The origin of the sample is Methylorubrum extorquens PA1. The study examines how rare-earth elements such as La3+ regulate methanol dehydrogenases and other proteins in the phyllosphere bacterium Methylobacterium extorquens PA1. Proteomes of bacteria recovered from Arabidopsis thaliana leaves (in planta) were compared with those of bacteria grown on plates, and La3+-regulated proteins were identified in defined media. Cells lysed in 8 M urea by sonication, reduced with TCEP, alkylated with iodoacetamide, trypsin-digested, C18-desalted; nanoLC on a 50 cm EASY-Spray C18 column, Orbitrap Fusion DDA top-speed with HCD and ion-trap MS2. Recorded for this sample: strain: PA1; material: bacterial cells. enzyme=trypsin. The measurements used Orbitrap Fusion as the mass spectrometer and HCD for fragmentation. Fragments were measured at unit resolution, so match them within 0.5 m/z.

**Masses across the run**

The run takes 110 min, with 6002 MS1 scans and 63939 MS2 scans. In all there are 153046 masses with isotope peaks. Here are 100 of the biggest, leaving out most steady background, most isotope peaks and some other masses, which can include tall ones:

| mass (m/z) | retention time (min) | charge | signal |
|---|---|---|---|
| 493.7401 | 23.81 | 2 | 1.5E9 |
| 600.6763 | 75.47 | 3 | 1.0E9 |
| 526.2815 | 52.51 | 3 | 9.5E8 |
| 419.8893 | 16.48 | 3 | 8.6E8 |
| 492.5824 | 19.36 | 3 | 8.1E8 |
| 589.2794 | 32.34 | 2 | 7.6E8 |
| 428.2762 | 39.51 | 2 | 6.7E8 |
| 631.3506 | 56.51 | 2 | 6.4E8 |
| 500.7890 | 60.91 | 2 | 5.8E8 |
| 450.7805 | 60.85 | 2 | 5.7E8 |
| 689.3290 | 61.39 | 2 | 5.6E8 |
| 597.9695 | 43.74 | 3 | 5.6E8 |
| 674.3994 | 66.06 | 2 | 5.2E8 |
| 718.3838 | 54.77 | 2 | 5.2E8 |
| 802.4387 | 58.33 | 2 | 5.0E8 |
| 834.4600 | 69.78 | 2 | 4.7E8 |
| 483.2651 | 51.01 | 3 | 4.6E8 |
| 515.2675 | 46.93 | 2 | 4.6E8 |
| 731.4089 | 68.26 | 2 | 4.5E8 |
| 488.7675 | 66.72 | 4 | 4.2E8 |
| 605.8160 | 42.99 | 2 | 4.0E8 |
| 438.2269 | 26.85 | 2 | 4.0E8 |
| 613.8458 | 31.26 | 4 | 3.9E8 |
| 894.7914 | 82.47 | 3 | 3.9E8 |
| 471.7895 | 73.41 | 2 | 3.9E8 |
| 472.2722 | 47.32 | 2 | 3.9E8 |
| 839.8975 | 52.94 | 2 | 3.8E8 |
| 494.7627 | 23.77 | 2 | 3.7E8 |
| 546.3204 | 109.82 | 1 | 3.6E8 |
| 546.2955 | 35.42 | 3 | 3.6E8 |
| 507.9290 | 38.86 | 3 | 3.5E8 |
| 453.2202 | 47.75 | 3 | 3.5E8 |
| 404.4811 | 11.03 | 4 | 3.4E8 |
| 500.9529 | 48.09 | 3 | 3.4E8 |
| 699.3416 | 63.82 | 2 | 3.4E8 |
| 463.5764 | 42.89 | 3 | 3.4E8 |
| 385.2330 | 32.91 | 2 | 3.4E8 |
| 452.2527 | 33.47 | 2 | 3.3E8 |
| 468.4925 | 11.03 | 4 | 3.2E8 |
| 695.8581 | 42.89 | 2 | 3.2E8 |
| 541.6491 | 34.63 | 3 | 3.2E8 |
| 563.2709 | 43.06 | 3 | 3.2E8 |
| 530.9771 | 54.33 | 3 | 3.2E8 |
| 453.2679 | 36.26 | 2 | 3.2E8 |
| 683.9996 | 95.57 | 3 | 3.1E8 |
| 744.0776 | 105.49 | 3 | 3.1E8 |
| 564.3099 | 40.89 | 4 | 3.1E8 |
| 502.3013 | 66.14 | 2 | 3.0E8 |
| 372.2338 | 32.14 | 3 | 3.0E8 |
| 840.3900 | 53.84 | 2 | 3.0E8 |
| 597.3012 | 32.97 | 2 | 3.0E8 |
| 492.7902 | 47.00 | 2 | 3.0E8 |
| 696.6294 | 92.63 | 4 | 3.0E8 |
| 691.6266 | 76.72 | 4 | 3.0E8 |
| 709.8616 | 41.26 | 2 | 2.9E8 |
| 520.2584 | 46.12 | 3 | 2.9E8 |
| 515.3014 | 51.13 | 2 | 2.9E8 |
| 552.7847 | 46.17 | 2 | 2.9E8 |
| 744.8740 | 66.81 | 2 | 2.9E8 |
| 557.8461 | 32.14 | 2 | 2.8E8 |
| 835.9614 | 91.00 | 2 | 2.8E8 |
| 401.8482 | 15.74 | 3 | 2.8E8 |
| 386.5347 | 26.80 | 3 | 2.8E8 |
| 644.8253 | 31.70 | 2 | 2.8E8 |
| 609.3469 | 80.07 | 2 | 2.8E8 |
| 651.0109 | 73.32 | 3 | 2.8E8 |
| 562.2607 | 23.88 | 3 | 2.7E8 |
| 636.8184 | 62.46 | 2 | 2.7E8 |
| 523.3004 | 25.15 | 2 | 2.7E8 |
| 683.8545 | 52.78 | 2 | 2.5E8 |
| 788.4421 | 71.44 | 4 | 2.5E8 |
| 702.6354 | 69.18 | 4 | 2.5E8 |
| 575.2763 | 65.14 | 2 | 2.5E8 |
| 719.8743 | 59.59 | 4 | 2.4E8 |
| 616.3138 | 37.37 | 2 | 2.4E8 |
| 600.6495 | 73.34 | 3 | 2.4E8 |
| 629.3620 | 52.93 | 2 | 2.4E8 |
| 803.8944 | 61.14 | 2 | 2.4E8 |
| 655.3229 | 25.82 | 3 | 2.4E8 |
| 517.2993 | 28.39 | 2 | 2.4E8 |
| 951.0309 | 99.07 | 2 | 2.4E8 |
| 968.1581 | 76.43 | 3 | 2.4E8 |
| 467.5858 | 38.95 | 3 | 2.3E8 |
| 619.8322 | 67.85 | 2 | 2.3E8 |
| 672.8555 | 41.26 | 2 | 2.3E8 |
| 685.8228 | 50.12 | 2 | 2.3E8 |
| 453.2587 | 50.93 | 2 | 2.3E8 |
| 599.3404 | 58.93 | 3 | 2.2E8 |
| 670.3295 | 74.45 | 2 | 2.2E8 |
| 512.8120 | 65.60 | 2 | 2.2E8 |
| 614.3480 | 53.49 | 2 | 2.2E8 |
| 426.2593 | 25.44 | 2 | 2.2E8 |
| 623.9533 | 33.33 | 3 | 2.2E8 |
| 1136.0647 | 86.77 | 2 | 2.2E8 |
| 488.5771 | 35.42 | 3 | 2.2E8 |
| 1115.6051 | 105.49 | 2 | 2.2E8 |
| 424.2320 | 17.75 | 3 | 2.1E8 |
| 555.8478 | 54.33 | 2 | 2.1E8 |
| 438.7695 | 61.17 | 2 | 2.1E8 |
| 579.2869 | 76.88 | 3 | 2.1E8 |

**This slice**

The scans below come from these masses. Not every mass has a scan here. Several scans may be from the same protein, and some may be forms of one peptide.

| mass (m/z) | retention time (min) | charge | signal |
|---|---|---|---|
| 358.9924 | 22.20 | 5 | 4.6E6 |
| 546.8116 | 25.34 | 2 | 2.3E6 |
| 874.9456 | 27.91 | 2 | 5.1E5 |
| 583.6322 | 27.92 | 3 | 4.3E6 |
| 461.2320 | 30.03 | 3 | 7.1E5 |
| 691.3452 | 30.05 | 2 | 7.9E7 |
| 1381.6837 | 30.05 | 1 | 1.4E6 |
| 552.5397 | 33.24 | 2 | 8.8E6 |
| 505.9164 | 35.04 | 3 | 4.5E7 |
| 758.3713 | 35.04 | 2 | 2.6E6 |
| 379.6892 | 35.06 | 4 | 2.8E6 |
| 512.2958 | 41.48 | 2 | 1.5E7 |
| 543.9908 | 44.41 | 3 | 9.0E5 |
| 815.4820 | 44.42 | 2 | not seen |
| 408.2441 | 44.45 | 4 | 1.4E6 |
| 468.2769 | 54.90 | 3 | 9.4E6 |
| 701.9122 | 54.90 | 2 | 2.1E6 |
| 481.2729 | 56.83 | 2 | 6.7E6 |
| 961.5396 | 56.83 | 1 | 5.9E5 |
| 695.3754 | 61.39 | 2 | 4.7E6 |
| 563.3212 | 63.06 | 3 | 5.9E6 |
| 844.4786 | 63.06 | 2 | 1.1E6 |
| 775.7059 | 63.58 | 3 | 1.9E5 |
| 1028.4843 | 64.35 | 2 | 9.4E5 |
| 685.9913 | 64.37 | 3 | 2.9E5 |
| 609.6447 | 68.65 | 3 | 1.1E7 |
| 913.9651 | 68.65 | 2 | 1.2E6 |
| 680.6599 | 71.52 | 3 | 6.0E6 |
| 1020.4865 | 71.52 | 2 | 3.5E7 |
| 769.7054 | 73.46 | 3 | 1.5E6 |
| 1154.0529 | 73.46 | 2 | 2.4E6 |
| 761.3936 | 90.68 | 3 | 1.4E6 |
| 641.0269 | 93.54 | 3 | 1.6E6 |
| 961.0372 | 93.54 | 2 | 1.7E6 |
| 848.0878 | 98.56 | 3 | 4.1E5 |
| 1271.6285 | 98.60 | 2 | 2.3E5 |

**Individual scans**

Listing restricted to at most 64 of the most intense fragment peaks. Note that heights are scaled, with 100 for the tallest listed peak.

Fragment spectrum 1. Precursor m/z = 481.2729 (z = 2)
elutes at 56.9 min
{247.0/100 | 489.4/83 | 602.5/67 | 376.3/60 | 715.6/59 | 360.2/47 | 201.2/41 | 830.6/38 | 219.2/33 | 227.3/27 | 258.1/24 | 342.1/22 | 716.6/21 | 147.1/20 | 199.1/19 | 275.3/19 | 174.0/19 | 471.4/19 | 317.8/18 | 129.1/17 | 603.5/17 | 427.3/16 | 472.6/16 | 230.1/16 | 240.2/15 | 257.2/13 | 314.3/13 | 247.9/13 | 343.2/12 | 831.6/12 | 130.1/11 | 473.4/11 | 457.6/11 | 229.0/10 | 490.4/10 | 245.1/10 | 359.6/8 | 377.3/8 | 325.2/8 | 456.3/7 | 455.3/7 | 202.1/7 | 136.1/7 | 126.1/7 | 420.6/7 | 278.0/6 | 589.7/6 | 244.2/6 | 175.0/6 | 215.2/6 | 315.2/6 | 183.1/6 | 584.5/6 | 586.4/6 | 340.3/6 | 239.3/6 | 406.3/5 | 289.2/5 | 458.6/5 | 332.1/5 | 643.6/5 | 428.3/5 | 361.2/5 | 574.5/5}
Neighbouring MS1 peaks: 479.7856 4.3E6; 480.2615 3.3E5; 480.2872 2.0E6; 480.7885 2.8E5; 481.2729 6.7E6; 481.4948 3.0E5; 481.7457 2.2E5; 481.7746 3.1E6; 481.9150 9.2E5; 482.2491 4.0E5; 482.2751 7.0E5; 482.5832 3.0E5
Identified fragments: 129.1 y_1-H2O, 147.1 y_1, 219.2 a_2, 247.0 b_2, 257.2 y_2-H2O, 275.3 y_2, 342.1 b_3-H2O, 360.2 b_3, 361.2 b_3 iso1, 376.3 y_3, 377.3 y_3 iso1, 455.3 b_4-H2O, 489.4 y_4, 490.4 y_4 iso1, 584.5 y_5-H2O, 586.4 b_5, 602.5 y_5, 603.5 y_5 iso1, 715.6 y_6, 716.6 y_6 iso1, 830.6 y_7, 831.6 y_7 iso1
Best hit: MDLLLTQK
How sure: 99%
Also possible: none
Protein: Acetylornithine aminotransferase (argD, A0A2N9AL58, Methylorubrum extorquens)

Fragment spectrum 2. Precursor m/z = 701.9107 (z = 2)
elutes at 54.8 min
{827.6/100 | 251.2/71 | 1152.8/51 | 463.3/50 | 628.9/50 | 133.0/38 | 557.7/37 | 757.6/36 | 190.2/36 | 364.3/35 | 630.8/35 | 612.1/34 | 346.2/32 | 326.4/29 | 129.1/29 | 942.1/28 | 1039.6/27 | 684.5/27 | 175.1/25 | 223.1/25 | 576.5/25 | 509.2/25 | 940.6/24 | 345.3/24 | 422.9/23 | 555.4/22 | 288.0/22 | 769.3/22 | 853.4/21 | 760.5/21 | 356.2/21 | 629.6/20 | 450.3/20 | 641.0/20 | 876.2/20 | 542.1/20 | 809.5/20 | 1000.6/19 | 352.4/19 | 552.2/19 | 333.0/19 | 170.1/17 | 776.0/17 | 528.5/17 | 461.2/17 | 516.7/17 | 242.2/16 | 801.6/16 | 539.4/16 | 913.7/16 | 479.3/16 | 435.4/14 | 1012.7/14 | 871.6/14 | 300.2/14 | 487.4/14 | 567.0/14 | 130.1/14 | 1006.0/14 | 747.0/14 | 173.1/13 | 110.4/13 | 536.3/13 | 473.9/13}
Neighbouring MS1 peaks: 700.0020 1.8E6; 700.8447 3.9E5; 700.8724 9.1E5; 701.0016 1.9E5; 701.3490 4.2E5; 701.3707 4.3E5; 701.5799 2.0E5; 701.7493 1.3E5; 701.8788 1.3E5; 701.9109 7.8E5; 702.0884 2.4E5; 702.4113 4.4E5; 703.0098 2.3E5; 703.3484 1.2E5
Identified fragments: 175.1 y_1, 251.2 b_2, 346.2 b_3-H2O, 364.3 b_3, 435.4 a_4, 463.3 b_4, 487.4 y_4, 576.5 b_5, 801.6 b_8, 809.5 y_8-H2O, 827.6 y_8, 940.6 y_9, 1012.7 b_10-H2O, 1039.6 y_10, 1152.8 y_11
Best hit: HLLVIPAGDNVVR
How sure: 99%
Also possible: none
Protein: Acetylornithine aminotransferase (argD, A0A2N9AL58, Methylorubrum extorquens)

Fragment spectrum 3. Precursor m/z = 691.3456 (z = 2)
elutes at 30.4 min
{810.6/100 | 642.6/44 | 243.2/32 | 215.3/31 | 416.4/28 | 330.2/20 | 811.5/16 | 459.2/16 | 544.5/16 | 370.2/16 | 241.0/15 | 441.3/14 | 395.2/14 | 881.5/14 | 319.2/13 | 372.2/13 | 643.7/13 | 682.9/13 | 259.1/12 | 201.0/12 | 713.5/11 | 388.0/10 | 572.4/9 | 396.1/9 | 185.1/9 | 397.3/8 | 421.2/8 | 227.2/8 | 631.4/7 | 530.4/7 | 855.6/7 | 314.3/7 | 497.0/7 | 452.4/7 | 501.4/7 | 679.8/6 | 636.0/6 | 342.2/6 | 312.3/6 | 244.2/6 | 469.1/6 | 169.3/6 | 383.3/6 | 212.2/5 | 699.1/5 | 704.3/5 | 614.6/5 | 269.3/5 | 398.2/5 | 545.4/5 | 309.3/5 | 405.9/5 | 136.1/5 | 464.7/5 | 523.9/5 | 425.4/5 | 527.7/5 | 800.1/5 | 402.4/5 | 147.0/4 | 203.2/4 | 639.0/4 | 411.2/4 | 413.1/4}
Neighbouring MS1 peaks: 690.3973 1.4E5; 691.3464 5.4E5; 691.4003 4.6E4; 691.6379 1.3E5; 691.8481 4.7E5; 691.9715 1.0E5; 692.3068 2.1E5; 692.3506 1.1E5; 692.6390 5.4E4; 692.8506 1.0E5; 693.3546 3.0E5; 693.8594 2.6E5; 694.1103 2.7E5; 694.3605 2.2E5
Identified fragments: 215.3 a_2, 243.2 b_2, 319.2 y_3, 372.2 b_3, 405.9 y_8++, 416.4 y_4, 441.3 y_9++, 501.4 b_4, 544.5 a_5, 545.4 y_5, 572.4 b_5, 642.6 y_6, 643.7 y_6 iso1, 713.5 y_7, 810.6 y_8, 811.5 y_8 iso1, 881.5 y_9
Best hit: IEEEAPAPEPATK
How sure: 99%
Also possible: none
Protein: MucR family transcriptional regulator (BK022_02285, A0A1S1PA01, Methylorubrum extorquens)

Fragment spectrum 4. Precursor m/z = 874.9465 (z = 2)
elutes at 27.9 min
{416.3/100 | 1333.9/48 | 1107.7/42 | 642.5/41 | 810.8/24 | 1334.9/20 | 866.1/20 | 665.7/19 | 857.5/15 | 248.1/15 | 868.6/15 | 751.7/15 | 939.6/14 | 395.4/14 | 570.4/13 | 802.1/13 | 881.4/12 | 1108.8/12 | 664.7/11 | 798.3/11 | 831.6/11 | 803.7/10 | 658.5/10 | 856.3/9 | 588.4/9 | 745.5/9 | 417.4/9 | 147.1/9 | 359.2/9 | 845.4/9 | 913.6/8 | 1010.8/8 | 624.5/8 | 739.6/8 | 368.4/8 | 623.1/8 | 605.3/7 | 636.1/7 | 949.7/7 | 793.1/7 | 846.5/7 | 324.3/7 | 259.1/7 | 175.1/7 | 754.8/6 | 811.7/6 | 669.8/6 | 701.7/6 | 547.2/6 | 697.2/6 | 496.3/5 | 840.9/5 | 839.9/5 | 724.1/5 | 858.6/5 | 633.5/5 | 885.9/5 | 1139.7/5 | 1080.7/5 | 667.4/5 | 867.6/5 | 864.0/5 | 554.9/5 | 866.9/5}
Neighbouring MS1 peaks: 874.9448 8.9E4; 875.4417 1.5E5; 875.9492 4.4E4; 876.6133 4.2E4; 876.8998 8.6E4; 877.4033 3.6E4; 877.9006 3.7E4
Relative to scan 3, this peptide measures about 367.20 Da heavier. Shared peaks include that scan's y_4, y_6, y_8 and y_9. Moved by the same mass: scan 3's b_3 to 739.6 (b_7 here), b_4 to 868.6 (b_8 here), b_5 to 939.6 (b_9 here).
Identified fragments: 147.1 y_1, 248.1 y_2, 368.4 b_4, 416.3 y_4, 417.4 y_4 iso1, 570.4 y_11++, 624.5 y_6-H2O, 642.5 y_6, 739.6 b_7, 751.7 b_15++, 798.3 y_15++, 802.1 b_16++, 810.8 y_8, 811.7 y_8 iso1, 866.1 precursor-H2O++, 868.6 b_8, 881.4 y_9, 939.6 b_9, 1010.8 y_10, 1107.7 b_11, 1108.8 b_11 iso1, 1139.7 y_11, 1333.9 b_13, 1334.9 b_13 iso1
Best hit: PGGRIEEEAPAPEPATK
How sure: 99%
Also possible: none
Protein: MucR family transcriptional regulator (BK022_02285, A0A1S1PA01, Methylorubrum extorquens)

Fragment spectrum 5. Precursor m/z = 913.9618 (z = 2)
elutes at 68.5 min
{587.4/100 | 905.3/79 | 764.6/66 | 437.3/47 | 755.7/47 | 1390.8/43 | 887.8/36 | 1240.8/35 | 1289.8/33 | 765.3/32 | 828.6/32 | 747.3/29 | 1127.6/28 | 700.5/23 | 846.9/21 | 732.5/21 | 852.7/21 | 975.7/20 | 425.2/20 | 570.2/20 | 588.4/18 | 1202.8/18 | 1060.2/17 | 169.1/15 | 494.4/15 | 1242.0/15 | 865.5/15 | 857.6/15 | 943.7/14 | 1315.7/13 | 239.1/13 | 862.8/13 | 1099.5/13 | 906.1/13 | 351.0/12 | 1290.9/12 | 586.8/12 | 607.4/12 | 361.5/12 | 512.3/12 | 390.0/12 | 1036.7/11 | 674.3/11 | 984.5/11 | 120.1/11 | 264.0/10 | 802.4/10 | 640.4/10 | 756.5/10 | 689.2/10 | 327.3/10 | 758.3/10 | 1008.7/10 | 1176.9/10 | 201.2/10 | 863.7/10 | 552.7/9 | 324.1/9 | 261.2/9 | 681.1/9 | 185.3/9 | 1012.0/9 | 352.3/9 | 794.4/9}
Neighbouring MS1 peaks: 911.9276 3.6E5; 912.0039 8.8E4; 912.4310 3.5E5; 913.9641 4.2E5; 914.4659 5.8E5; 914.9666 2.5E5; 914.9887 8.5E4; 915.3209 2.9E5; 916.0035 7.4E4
Identified fragments: 437.3 b_3, 587.4 y_5, 588.4 y_5 iso1, 607.4 b_5-H2O, 700.5 y_6, 755.7 y_13-H2O++, 764.6 y_13++, 828.6 y_7, 852.7 b_7, 857.6 y_14++, 905.3 precursor-H2O++, 975.7 y_8, 1127.6 b_9, 1202.8 y_10, 1240.8 b_10, 1242.0 b_10 iso1, 1289.8 y_11, 1290.9 y_11 iso1, 1390.8 y_12
Best hit: LWHTSNLFQIPEGER
How sure: 99%
Also possible: none
Protein: Acetylornithine aminotransferase (argD, A0A2N9AL58, Methylorubrum extorquens)

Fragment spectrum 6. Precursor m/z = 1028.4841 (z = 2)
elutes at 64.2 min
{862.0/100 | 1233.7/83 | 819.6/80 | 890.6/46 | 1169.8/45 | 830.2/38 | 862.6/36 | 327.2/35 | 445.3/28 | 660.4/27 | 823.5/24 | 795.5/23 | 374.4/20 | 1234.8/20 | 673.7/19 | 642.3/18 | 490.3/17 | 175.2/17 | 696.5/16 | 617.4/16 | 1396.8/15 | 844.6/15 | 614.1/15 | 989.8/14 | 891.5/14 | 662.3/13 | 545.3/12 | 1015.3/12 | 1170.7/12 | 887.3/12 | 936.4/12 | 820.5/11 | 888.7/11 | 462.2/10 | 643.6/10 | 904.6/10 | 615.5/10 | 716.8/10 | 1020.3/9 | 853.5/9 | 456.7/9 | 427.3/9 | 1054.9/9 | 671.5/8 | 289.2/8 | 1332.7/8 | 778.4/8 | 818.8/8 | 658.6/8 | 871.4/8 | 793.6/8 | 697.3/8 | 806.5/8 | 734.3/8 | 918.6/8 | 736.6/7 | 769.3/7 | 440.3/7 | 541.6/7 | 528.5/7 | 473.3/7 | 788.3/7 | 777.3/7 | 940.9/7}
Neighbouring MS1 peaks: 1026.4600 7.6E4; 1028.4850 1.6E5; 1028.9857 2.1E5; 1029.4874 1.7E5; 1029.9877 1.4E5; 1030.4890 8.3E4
Identified fragments: 175.2 y_1, 374.4 y_3, 445.3 y_4, 528.5 b_5-NH3, 545.3 b_5, 617.4 y_11++, 660.4 b_6, 795.5 a_7, 806.5 b_7-NH3, 819.6 y_7, 820.5 y_7 iso1, 823.5 b_7, 862.0 y_15++, 890.6 y_8, 891.5 y_8 iso1, 918.6 y_16++, 1233.7 y_11, 1234.8 y_11 iso1, 1396.8 y_12
Best hit: YGLPNDYPM(ox)VAPNYAAQR
How sure: 99%
Also possible: none
Protein: MucR family transcriptional regulator (BK022_02285, A0A1S1PA01, Methylorubrum extorquens)

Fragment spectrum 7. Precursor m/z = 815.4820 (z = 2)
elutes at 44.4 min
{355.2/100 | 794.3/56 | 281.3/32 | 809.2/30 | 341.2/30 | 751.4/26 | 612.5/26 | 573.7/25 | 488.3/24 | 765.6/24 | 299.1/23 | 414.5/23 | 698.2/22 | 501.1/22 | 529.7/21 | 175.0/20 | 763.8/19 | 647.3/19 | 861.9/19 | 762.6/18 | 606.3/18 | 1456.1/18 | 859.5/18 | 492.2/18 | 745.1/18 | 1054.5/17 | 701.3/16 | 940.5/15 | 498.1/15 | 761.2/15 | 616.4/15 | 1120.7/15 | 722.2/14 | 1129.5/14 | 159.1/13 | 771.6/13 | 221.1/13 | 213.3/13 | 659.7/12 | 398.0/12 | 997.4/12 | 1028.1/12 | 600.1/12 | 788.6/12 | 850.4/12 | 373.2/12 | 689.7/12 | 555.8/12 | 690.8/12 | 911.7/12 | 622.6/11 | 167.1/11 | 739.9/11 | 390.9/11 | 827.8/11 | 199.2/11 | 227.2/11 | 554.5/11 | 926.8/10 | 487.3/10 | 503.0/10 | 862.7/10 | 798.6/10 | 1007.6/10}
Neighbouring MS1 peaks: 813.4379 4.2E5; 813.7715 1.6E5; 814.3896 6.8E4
Against scan 2, this peptide measures about 227.14 Da heavier. Shared peaks include that scan's y_1, y_4 and y_9.
Identified fragments: 175.0 y_1, 355.2 y_3-H2O, 373.2 y_3, 414.5 y_8++, 487.3 y_4, 940.5 y_9
Best hit: ARHLLVIPAGDNVVR
How sure: 90%
Also possible: none
Protein: Acetylornithine aminotransferase (argD, A0A2N9AL58, Methylorubrum extorquens)

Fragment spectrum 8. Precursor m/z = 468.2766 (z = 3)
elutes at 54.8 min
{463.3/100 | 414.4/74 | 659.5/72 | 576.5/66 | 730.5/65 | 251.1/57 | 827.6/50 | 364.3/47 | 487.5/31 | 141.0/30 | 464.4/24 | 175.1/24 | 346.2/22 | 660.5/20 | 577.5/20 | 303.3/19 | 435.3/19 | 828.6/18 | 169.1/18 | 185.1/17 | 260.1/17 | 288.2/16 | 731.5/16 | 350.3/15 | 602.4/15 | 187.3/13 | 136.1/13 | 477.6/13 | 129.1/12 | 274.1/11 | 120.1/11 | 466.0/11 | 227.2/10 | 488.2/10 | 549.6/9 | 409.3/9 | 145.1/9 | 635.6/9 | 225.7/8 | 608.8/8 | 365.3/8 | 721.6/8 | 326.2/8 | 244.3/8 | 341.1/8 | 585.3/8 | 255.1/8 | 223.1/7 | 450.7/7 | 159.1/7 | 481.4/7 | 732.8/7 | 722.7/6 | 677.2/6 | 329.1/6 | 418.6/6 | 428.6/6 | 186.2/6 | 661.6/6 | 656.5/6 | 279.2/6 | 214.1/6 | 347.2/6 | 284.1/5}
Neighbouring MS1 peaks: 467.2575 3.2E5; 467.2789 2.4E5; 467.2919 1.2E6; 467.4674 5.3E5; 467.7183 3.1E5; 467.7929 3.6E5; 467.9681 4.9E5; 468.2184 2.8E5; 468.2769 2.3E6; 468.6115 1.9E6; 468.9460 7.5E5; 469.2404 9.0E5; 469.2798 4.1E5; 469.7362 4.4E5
The same neutral mass as scan 2, at another charge and at about the same time. Recurring here: scan 2's b_2, b_3, b_4, b_5, y_1, y_4 and y_8.
Identified fragments: 175.1 y_1, 187.3 y_3++, 244.3 y_4++, 251.1 b_2, 274.1 y_2, 346.2 b_3-H2O, 364.3 b_3, 365.3 b_3 iso1, 414.4 y_8++, 463.3 b_4, 464.4 b_4 iso1, 487.5 y_4, 576.5 b_5, 577.5 b_5 iso1, 602.4 y_5, 659.5 y_6, 660.5 y_6 iso1, 730.5 y_7, 731.5 y_7 iso1, 827.6 y_8, 828.6 y_8 iso1
Best hit: HLLVIPAGDNVVR
How sure: 99%
Also possible: none
Protein: Acetylornithine aminotransferase (argD, A0A2N9AL58, Methylorubrum extorquens)

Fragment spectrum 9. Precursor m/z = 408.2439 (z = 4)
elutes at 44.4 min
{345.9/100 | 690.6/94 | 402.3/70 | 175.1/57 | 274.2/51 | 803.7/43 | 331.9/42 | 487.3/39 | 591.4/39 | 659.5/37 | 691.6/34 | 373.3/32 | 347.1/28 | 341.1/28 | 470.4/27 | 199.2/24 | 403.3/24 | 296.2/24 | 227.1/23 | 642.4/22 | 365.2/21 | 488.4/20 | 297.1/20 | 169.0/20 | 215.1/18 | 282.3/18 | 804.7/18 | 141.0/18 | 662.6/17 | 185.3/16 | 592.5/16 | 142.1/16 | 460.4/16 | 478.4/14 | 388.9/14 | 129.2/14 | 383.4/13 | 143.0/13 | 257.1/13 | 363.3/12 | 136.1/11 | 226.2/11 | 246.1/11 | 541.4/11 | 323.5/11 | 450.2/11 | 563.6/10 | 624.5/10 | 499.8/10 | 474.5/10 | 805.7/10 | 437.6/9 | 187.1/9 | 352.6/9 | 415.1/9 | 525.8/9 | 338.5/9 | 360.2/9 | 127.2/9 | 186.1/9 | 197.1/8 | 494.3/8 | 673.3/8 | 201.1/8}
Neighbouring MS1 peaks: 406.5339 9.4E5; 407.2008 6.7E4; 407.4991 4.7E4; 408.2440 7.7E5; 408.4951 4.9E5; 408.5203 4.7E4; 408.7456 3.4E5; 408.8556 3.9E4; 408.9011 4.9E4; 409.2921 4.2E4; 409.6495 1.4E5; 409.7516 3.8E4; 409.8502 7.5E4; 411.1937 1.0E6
Same neutral mass as scan 7, in a different charge state and at about the same time. Recurring here: scan 7's y_1, y_3 and y_4.
Identified fragments: 175.1 y_1, 274.2 y_2, 345.9 b_6++, 365.2 b_3, 373.3 y_3, 402.3 b_7++, 478.4 b_4, 487.3 y_4, 591.4 b_5, 592.5 b_5 iso1, 659.5 y_6, 690.6 b_6, 691.6 b_6 iso1, 803.7 b_7, 804.7 b_7 iso1
Best hit: ARHLLVIPAGDNVVR
How sure: 99%
Also possible: none
Protein: Acetylornithine aminotransferase (argD, A0A2N9AL58, Methylorubrum extorquens)

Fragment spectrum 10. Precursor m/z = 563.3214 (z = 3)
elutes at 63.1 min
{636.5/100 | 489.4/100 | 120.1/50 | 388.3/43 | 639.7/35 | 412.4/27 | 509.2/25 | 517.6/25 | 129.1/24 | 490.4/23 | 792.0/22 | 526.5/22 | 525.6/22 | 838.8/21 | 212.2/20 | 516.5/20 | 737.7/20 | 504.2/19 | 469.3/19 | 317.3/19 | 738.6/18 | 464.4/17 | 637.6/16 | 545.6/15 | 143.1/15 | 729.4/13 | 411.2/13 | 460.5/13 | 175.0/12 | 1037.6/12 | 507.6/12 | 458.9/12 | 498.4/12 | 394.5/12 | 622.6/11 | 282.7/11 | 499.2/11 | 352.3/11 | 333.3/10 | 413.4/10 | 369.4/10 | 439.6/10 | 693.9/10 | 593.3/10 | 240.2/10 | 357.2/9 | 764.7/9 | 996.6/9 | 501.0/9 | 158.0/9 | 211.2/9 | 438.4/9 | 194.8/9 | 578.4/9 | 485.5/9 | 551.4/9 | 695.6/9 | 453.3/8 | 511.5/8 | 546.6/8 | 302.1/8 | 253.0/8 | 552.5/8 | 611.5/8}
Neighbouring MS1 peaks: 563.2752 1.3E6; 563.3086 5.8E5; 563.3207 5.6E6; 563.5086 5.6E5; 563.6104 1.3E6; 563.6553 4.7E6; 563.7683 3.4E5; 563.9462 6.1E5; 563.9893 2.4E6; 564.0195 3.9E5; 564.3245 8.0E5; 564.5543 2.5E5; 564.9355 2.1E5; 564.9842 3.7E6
Identified fragments: 120.1 F immonium, 194.8 y_4++, 317.3 y_3, 388.3 y_4, 412.4 b_4, 413.4 b_4 iso1, 489.4 y_5, 490.4 y_5 iso1, 525.6 y_10++, 526.5 b_5, 636.5 y_6, 637.6 y_6 iso1, 695.6 y_13++
Best hit: GLKLNLPNTTFTAAAR
How sure: 99%
Also possible: none
Protein: Acetylornithine aminotransferase (argD, A0A2N9AL58, Methylorubrum extorquens)

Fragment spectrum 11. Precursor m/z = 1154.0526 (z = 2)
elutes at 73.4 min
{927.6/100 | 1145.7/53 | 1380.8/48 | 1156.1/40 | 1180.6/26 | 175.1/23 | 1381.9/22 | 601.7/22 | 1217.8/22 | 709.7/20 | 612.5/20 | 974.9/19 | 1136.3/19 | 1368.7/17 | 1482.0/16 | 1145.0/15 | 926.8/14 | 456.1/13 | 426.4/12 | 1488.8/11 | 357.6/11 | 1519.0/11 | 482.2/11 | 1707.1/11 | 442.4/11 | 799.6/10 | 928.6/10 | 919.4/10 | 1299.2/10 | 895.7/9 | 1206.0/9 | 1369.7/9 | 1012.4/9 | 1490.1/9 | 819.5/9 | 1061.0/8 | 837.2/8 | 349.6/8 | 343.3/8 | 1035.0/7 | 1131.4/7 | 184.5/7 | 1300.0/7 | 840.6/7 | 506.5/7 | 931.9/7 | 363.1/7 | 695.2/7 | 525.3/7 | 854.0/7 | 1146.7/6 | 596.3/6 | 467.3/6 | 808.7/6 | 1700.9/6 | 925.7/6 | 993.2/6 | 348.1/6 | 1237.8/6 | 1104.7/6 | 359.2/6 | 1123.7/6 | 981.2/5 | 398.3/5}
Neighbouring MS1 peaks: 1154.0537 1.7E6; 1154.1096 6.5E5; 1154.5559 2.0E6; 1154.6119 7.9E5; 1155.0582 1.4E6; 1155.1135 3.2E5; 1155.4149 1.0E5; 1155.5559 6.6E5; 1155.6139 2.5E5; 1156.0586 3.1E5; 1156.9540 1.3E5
Identified fragments: 175.1 y_1, 709.7 b_12++, 819.5 y_7, 854.0 y_15++, 927.6 b_8, 928.6 b_8 iso1, 1145.0 precursor-H2O++, 1217.8 y_11, 1380.8 y_12, 1381.9 y_12 iso1, 1488.8 b_13, 1707.1 y_15
Best hit: (pyro)-QRYGLPNDYPMVAPNYAAQR
How sure: 90%
Also possible: none
Protein: MucR family transcriptional regulator (BK022_02285, A0A1S1PA01, Methylorubrum extorquens)

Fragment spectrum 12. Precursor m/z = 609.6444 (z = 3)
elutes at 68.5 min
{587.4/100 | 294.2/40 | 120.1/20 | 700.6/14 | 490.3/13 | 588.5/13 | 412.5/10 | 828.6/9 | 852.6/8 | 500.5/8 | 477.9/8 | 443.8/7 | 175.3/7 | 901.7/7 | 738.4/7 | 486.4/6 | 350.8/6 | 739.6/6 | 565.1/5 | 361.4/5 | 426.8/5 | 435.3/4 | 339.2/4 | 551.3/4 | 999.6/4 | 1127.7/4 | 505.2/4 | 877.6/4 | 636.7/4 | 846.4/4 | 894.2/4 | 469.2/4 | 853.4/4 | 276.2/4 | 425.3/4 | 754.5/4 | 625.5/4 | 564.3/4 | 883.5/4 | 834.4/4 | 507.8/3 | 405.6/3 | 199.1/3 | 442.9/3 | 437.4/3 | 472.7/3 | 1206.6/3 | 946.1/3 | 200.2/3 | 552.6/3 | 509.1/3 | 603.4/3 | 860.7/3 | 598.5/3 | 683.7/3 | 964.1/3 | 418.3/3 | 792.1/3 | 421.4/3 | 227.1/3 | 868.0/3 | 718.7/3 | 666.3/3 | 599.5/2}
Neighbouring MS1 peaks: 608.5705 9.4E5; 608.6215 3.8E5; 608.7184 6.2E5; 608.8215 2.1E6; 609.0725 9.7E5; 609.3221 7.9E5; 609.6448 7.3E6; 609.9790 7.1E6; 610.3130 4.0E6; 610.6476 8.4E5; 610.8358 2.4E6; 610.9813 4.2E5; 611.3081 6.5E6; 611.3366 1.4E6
Same neutral mass as scan 5, at another charge and at about the same time. Recurring here: that scan's b_3, b_7, b_9, y_5, y_6 and y_7.
Identified fragments: 120.1 F immonium, 175.3 y_1, 294.2 y_5++, 361.4 y_3, 437.4 b_3, 490.3 y_4, 500.5 b_8++, 587.4 y_5, 588.5 y_5 iso1, 625.5 b_5, 700.6 y_6, 828.6 y_7, 852.6 b_7, 1127.7 b_9
Best hit: LWHTSNLFQIPEGER
How sure: 99%
Also possible: none
Protein: Acetylornithine aminotransferase (argD, A0A2N9AL58, Methylorubrum extorquens)

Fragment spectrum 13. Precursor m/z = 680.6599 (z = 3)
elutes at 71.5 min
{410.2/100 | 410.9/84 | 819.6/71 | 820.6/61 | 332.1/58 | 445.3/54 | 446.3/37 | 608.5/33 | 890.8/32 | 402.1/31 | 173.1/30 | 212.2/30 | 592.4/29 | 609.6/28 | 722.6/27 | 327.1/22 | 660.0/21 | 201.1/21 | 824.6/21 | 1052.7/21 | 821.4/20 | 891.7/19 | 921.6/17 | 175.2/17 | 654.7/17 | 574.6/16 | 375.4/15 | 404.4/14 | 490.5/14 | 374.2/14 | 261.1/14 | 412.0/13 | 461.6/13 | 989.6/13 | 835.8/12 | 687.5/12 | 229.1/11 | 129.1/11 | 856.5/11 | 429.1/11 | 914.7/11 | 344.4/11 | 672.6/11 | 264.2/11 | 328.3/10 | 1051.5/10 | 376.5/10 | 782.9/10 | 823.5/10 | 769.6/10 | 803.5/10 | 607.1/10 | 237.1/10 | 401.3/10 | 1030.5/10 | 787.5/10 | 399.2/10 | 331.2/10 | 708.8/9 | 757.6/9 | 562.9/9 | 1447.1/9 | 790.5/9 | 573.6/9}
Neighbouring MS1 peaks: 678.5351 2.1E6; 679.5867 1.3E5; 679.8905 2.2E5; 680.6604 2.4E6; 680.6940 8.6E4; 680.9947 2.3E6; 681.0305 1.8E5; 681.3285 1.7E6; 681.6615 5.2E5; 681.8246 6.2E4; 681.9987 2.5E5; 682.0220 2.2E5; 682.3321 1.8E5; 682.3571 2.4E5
Compared with scan 6, the neutral mass is about 16.00 Da lighter. The peaks in common include scan 6's b_7, y_1, y_3, y_4, y_7 and y_8.
Identified fragments: 175.2 y_1, 374.2 y_3, 410.2 y_7++, 445.3 y_4, 608.5 y_5, 660.0 b_12++, 722.6 y_6, 819.6 y_7, 823.5 b_7, 890.8 y_8, 891.7 y_8 iso1, 989.6 y_9, 1051.5 b_9
Best hit: YGLPNDYPMVAPNYAAQR
How sure: 99%
Also possible: none
Protein: MucR family transcriptional regulator (BK022_02285, A0A1S1PA01, Methylorubrum extorquens)

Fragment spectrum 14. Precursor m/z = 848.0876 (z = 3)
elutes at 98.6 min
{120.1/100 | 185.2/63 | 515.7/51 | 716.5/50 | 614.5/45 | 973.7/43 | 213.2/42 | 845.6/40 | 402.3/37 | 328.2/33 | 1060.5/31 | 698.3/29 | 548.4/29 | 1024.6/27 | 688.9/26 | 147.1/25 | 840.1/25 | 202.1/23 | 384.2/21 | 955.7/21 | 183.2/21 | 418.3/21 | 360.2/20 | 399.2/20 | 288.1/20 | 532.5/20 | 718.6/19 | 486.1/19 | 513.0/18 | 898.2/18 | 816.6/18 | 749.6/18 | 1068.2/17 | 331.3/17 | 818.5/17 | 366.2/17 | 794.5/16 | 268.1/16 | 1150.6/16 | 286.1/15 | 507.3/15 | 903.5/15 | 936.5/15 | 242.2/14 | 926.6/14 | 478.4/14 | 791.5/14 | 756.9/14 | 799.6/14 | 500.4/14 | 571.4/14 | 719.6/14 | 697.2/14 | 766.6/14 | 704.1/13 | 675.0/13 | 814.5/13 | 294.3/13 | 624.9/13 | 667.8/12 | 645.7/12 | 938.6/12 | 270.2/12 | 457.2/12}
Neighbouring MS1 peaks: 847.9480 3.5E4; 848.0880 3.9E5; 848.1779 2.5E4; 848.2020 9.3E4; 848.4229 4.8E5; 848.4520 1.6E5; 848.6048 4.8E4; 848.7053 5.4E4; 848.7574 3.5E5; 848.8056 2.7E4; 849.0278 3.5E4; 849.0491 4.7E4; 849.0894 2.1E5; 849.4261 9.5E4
Identified fragments: 120.1 F immonium, 147.1 y_1, 185.2 a_2, 213.2 b_2, 242.2 y_2-H2O, 328.2 b_3, 331.3 y_3, 384.2 y_4-H2O, 399.2 b_4, 402.3 y_4, 500.4 b_5, 614.5 y_13-H2O++, 697.2 y_14++, 716.5 y_7, 845.6 y_8, 973.7 y_10, 1060.5 y_11, 1150.6 b_11
Best hit: LVDATFADVAFFANSGAEANEAAIK
How sure: 99%
Also possible: none
Protein: Acetylornithine aminotransferase (argD, A0A2N9AL58, Methylorubrum extorquens)

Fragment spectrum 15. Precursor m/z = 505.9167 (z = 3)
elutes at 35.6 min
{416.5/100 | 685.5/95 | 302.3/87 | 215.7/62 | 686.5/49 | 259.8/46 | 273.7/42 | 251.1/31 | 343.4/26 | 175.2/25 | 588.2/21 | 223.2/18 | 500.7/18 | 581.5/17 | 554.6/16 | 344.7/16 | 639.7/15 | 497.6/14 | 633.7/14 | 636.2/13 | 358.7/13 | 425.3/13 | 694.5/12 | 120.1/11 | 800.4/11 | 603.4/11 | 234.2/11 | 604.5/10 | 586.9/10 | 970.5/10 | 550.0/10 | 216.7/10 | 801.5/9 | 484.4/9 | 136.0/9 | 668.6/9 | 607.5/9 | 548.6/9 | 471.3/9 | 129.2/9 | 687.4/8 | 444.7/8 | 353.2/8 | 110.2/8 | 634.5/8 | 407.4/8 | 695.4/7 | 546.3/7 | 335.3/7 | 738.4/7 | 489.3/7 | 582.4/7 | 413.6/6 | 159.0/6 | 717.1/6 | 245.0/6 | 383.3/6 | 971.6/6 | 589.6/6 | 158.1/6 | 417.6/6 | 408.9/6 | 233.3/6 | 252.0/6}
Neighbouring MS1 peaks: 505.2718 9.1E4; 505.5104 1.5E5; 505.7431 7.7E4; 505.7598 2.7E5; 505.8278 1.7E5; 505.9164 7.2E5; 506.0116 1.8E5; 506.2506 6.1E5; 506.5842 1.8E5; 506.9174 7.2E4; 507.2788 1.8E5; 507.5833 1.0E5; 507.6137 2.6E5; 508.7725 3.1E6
Identified fragments: 110.2 H immonium, 136.0 Y immonium, 158.1 y_1-NH3, 175.2 y_1, 223.2 a_2, 233.3 b_2-H2O, 251.1 b_2, 273.7 b_5++, 302.3 b_6++, 343.4 y_5++, 358.7 b_7++, 416.5 b_8++, 425.3 y_3, 554.6 y_9++, 588.2 y_4, 603.4 b_6, 633.7 y_11++, 685.5 y_5, 686.5 y_5 iso1, 800.4 y_6, 970.5 y_8, 971.6 y_8 iso1
Best hit: HLGTHGLDPYSYR
How sure: 99%
Also possible: none
Protein: MucR family transcriptional regulator (BK022_02285, A0A1S1PA01, Methylorubrum extorquens)

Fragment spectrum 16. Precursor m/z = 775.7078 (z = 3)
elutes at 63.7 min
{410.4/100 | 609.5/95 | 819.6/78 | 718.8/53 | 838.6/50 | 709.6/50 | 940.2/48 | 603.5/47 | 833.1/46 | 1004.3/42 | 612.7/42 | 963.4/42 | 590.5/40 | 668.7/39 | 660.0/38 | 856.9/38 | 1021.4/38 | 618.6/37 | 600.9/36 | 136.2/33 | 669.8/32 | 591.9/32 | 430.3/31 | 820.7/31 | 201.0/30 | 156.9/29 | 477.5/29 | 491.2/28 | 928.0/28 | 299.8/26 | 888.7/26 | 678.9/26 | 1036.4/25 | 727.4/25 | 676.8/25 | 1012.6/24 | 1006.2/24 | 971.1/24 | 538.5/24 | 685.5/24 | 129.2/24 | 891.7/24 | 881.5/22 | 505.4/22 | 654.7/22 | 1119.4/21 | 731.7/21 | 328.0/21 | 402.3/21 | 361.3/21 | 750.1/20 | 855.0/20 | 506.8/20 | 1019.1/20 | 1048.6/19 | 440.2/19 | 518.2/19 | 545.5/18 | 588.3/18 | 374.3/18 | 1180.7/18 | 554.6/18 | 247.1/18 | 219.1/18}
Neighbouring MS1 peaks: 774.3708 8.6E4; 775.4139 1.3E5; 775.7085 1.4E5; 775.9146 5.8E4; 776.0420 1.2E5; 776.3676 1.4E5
Against scan 13, this peptide measures about 285.14 Da heavier. Recurring here: that scan's y_3, y_7 and y_7++.
Identified fragments: 136.2 Y immonium, 374.3 y_3, 410.4 y_7++, 505.4 b_4, 603.5 b_10++, 609.5 y_11++, 660.0 b_11-H2O++, 668.7 b_11++, 718.8 b_12++, 819.6 y_7, 820.7 y_7 iso1, 1021.4 y_18++
Best hit: QRYGLPN(deam)DYPMVAPNYAAQR
How sure: 85%
Also possible: none
Protein: MucR family transcriptional regulator (BK022_02285, A0A1S1PA01, Methylorubrum extorquens)

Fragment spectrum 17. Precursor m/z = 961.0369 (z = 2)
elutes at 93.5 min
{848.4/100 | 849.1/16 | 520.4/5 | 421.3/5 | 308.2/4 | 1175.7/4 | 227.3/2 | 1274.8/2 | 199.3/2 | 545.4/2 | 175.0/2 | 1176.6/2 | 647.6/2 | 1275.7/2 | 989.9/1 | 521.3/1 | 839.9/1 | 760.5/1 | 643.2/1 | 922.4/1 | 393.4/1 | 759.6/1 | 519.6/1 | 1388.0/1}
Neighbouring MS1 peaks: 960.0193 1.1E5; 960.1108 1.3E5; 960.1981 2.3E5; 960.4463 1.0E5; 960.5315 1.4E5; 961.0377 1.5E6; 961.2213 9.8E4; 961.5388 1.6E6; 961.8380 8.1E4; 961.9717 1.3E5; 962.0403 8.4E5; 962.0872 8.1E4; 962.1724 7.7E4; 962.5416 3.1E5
Identified fragments: 199.3 a_2, 227.3 b_2, 421.3 b_4, 545.4 y_5, 647.6 b_6, 759.6 y_7, 848.4 y_16++, 1175.7 y_11, 1176.6 y_11 iso1, 1274.8 y_12, 1275.7 y_12 iso1
Best hit: LLPPLIVGETEVDEAVAR
How sure: 99%
Also possible: none
Protein: a variant or close relative of Acetylornithine aminotransferase (argD, A0A2N9AL58, Methylorubrum extorquens)

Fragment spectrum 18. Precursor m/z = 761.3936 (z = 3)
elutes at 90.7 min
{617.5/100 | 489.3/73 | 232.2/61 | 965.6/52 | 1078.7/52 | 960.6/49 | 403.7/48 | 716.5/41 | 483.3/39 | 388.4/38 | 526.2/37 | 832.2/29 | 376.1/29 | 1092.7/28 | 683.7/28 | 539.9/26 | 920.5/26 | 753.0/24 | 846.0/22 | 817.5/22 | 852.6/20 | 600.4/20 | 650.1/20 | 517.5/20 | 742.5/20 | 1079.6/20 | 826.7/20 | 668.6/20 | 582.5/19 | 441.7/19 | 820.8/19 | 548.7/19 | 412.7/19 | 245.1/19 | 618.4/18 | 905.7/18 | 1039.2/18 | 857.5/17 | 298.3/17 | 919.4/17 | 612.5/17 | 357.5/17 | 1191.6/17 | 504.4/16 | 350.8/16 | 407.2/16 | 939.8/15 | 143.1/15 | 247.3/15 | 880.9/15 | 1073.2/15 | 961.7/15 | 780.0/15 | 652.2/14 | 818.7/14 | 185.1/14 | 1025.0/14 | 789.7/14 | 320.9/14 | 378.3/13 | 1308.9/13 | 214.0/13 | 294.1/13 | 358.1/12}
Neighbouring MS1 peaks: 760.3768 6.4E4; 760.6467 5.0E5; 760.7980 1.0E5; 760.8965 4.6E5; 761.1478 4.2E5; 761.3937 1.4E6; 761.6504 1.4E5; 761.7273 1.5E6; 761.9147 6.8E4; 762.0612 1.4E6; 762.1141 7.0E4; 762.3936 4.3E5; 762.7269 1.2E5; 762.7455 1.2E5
Identified fragments: 232.2 y_2, 388.4 y_4, 483.3 b_9++, 489.3 y_5, 539.9 b_10++, 600.4 y_6-NH3, 617.5 y_6, 618.4 y_6 iso1, 716.5 y_7, 852.6 b_8, 960.6 y_9, 961.7 y_9 iso1, 965.6 b_9, 1078.7 b_10, 1079.6 b_10 iso1
Best hit: ALC(cam)EAHGLLLIMDEVQTGVGR
How sure: 99%
Also possible: none
Protein: Acetylornithine aminotransferase (argD, A0A2N9AL58, Methylorubrum extorquens)

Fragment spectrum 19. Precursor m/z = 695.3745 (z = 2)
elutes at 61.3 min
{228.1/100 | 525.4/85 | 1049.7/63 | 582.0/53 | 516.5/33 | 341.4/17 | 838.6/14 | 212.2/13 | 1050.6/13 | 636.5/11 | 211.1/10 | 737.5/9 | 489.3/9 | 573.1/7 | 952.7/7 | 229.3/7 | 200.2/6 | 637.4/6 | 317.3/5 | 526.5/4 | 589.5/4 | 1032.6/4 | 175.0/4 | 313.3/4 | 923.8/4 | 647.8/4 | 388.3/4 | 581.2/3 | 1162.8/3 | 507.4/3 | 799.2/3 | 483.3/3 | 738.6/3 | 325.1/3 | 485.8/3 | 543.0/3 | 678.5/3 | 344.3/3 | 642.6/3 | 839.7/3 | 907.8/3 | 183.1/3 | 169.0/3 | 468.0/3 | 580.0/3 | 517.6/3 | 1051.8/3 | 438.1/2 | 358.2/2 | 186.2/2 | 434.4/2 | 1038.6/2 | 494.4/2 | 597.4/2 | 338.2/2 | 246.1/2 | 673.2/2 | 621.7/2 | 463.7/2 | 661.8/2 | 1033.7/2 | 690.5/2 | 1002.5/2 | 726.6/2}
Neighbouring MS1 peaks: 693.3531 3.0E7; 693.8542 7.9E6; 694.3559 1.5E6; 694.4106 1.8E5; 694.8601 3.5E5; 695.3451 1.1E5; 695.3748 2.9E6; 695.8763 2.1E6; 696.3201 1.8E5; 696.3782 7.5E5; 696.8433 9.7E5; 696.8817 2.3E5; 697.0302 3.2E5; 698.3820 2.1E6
Compared with scan 10, the neutral mass is about 298.21 Da lighter. Shared peaks include scan 10's y_3, y_4, y_5, y_6 and y_10++. Shifted by that mass: that scan's b_5 to 228.1 (b_2 here).
Identified fragments: 200.2 a_2, 211.1 b_2-NH3, 228.1 b_2, 313.3 a_3, 317.3 y_3, 341.4 b_3, 388.3 y_4, 489.3 y_5, 516.5 y_10-H2O++, 525.4 y_10++, 582.0 y_11++, 636.5 y_6, 637.4 y_6 iso1, 726.6 a_7, 737.5 y_7, 738.6 y_7 iso1, 838.6 y_8, 839.7 y_8 iso1, 952.7 y_9, 1002.5 b_9, 1032.6 y_10-NH3, 1033.7 y_10-NH3 iso1, 1049.7 y_10, 1050.6 y_10 iso1, 1162.8 y_11
Best hit: LNLPNTTFTAAAR
How sure: 90%
Also possible: none
Protein: Acetylornithine aminotransferase (argD, A0A2N9AL58, Methylorubrum extorquens)

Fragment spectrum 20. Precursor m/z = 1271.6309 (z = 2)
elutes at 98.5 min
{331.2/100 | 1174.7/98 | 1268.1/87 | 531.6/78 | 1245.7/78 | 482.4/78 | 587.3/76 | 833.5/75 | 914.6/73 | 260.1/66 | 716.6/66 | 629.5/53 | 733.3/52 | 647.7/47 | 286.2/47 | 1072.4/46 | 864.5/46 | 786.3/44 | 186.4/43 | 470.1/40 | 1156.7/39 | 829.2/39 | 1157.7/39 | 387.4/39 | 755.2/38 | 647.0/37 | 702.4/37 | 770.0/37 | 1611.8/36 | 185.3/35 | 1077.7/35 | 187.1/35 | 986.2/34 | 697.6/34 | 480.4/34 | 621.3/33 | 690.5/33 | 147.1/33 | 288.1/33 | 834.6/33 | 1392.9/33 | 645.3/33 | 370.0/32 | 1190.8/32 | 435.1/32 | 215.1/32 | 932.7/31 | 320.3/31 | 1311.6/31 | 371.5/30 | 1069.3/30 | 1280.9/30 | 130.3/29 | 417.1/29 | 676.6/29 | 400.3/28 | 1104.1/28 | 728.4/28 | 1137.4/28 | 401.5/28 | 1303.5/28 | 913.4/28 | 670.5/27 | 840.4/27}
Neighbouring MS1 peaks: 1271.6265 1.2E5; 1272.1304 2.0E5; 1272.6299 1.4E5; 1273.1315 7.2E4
The same neutral mass as scan 14, in a different charge state and at about the same time. Recurring here: scan 14's y_1, y_3 and y_7.
Identified fragments: 130.3 y_1-NH3, 147.1 y_1, 185.3 a_2, 260.1 y_2, 331.2 y_3, 482.4 b_5-H2O, 531.6 y_5, 629.5 b_6-H2O, 645.3 y_6, 647.7 b_6, 716.6 y_7, 833.5 b_8, 834.6 b_8 iso1, 913.4 y_18++, 914.6 b_9-H2O, 932.7 b_9, 1174.7 y_12, 1245.7 y_13, 1392.9 y_14
Best hit: LVDATFADVAFFANSGAEANEAAIK
How sure: 99%
Also possible: none
Protein: Acetylornithine aminotransferase (argD, A0A2N9AL58, Methylorubrum extorquens)

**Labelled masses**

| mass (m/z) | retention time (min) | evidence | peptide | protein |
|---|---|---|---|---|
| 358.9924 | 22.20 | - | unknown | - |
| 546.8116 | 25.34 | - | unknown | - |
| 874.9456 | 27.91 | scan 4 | PGGRIEEEAPAPEPATK | MucR family transcriptional regulator (A0A1S1PA01) |
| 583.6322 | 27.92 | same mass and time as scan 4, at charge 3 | PGGRIEEEAPAPEPATK | MucR family transcriptional regulator (A0A1S1PA01) |
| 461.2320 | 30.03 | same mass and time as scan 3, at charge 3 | IEEEAPAPEPATK | MucR family transcriptional regulator (A0A1S1PA01) |
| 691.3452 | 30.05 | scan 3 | IEEEAPAPEPATK | MucR family transcriptional regulator (A0A1S1PA01) |
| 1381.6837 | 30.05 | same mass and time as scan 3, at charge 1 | IEEEAPAPEPATK | MucR family transcriptional regulator (A0A1S1PA01) |
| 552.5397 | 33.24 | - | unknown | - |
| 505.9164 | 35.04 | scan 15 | HLGTHGLDPYSYR | MucR family transcriptional regulator (A0A1S1PA01) |
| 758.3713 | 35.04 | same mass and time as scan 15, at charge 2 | HLGTHGLDPYSYR | MucR family transcriptional regulator (A0A1S1PA01) |
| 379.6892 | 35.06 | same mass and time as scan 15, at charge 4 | HLGTHGLDPYSYR | MucR family transcriptional regulator (A0A1S1PA01) |
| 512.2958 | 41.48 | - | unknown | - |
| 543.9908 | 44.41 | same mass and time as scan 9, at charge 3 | ARHLLVIPAGDNVVR | argD |
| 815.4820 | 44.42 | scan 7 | ARHLLVIPAGDNVVR | argD |
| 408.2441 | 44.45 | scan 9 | ARHLLVIPAGDNVVR | argD |
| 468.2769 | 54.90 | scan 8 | HLLVIPAGDNVVR | argD |
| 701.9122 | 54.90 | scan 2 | HLLVIPAGDNVVR | argD |
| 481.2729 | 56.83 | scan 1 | MDLLLTQK | argD |
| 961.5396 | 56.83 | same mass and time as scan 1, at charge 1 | MDLLLTQK | argD |
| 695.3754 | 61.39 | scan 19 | LNLPNTTFTAAAR | argD |
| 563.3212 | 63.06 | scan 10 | GLKLNLPNTTFTAAAR | argD |
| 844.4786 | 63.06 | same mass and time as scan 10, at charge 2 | GLKLNLPNTTFTAAAR | argD |
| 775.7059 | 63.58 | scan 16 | QRYGLPN(deam)DYPMVAPNYAAQR | MucR family transcriptional regulator (A0A1S1PA01) |
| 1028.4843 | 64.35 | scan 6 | YGLPNDYPM(ox)VAPNYAAQR | MucR family transcriptional regulator (A0A1S1PA01) |
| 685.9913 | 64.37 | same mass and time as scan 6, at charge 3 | YGLPNDYPM(ox)VAPNYAAQR | MucR family transcriptional regulator (A0A1S1PA01) |
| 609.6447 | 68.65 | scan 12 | LWHTSNLFQIPEGER | argD |
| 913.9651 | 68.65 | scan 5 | LWHTSNLFQIPEGER | argD |
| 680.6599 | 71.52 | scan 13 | YGLPNDYPMVAPNYAAQR | MucR family transcriptional regulator (A0A1S1PA01) |
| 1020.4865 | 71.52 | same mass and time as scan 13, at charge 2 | YGLPNDYPMVAPNYAAQR | MucR family transcriptional regulator (A0A1S1PA01) |
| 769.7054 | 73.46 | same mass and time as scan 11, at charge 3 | (pyro)-QRYGLPNDYPMVAPNYAAQR | MucR family transcriptional regulator (A0A1S1PA01) |
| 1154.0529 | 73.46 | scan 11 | (pyro)-QRYGLPNDYPMVAPNYAAQR | MucR family transcriptional regulator (A0A1S1PA01) |
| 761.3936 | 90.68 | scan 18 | ALC(cam)EAHGLLLIMDEVQTGVGR | argD |
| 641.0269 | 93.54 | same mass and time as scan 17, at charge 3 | LLPPLIVGETEVDEAVAR | a variant or close relative of argD |
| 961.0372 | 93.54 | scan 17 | LLPPLIVGETEVDEAVAR | a variant or close relative of argD |
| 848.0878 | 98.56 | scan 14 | LVDATFADVAFFANSGAEANEAAIK | argD |
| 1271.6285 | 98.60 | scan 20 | LVDATFADVAFFANSGAEANEAAIK | argD |

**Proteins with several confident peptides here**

- Scans 1, 2, 5, 7, 8, 9, 10, 12, 14, 17, 18, 19 and 20: 9 peptides of Acetylornithine aminotransferase (argD, A0A2N9AL58, Methylorubrum extorquens) or of its close relatives.
- Scans 3, 4, 6, 11, 13, 15 and 16: 5 peptides of MucR family transcriptional regulator (BK022_02285, A0A1S1PA01, Methylorubrum extorquens). These scans cover residues 94-126 and 138-154 of its 162 residues.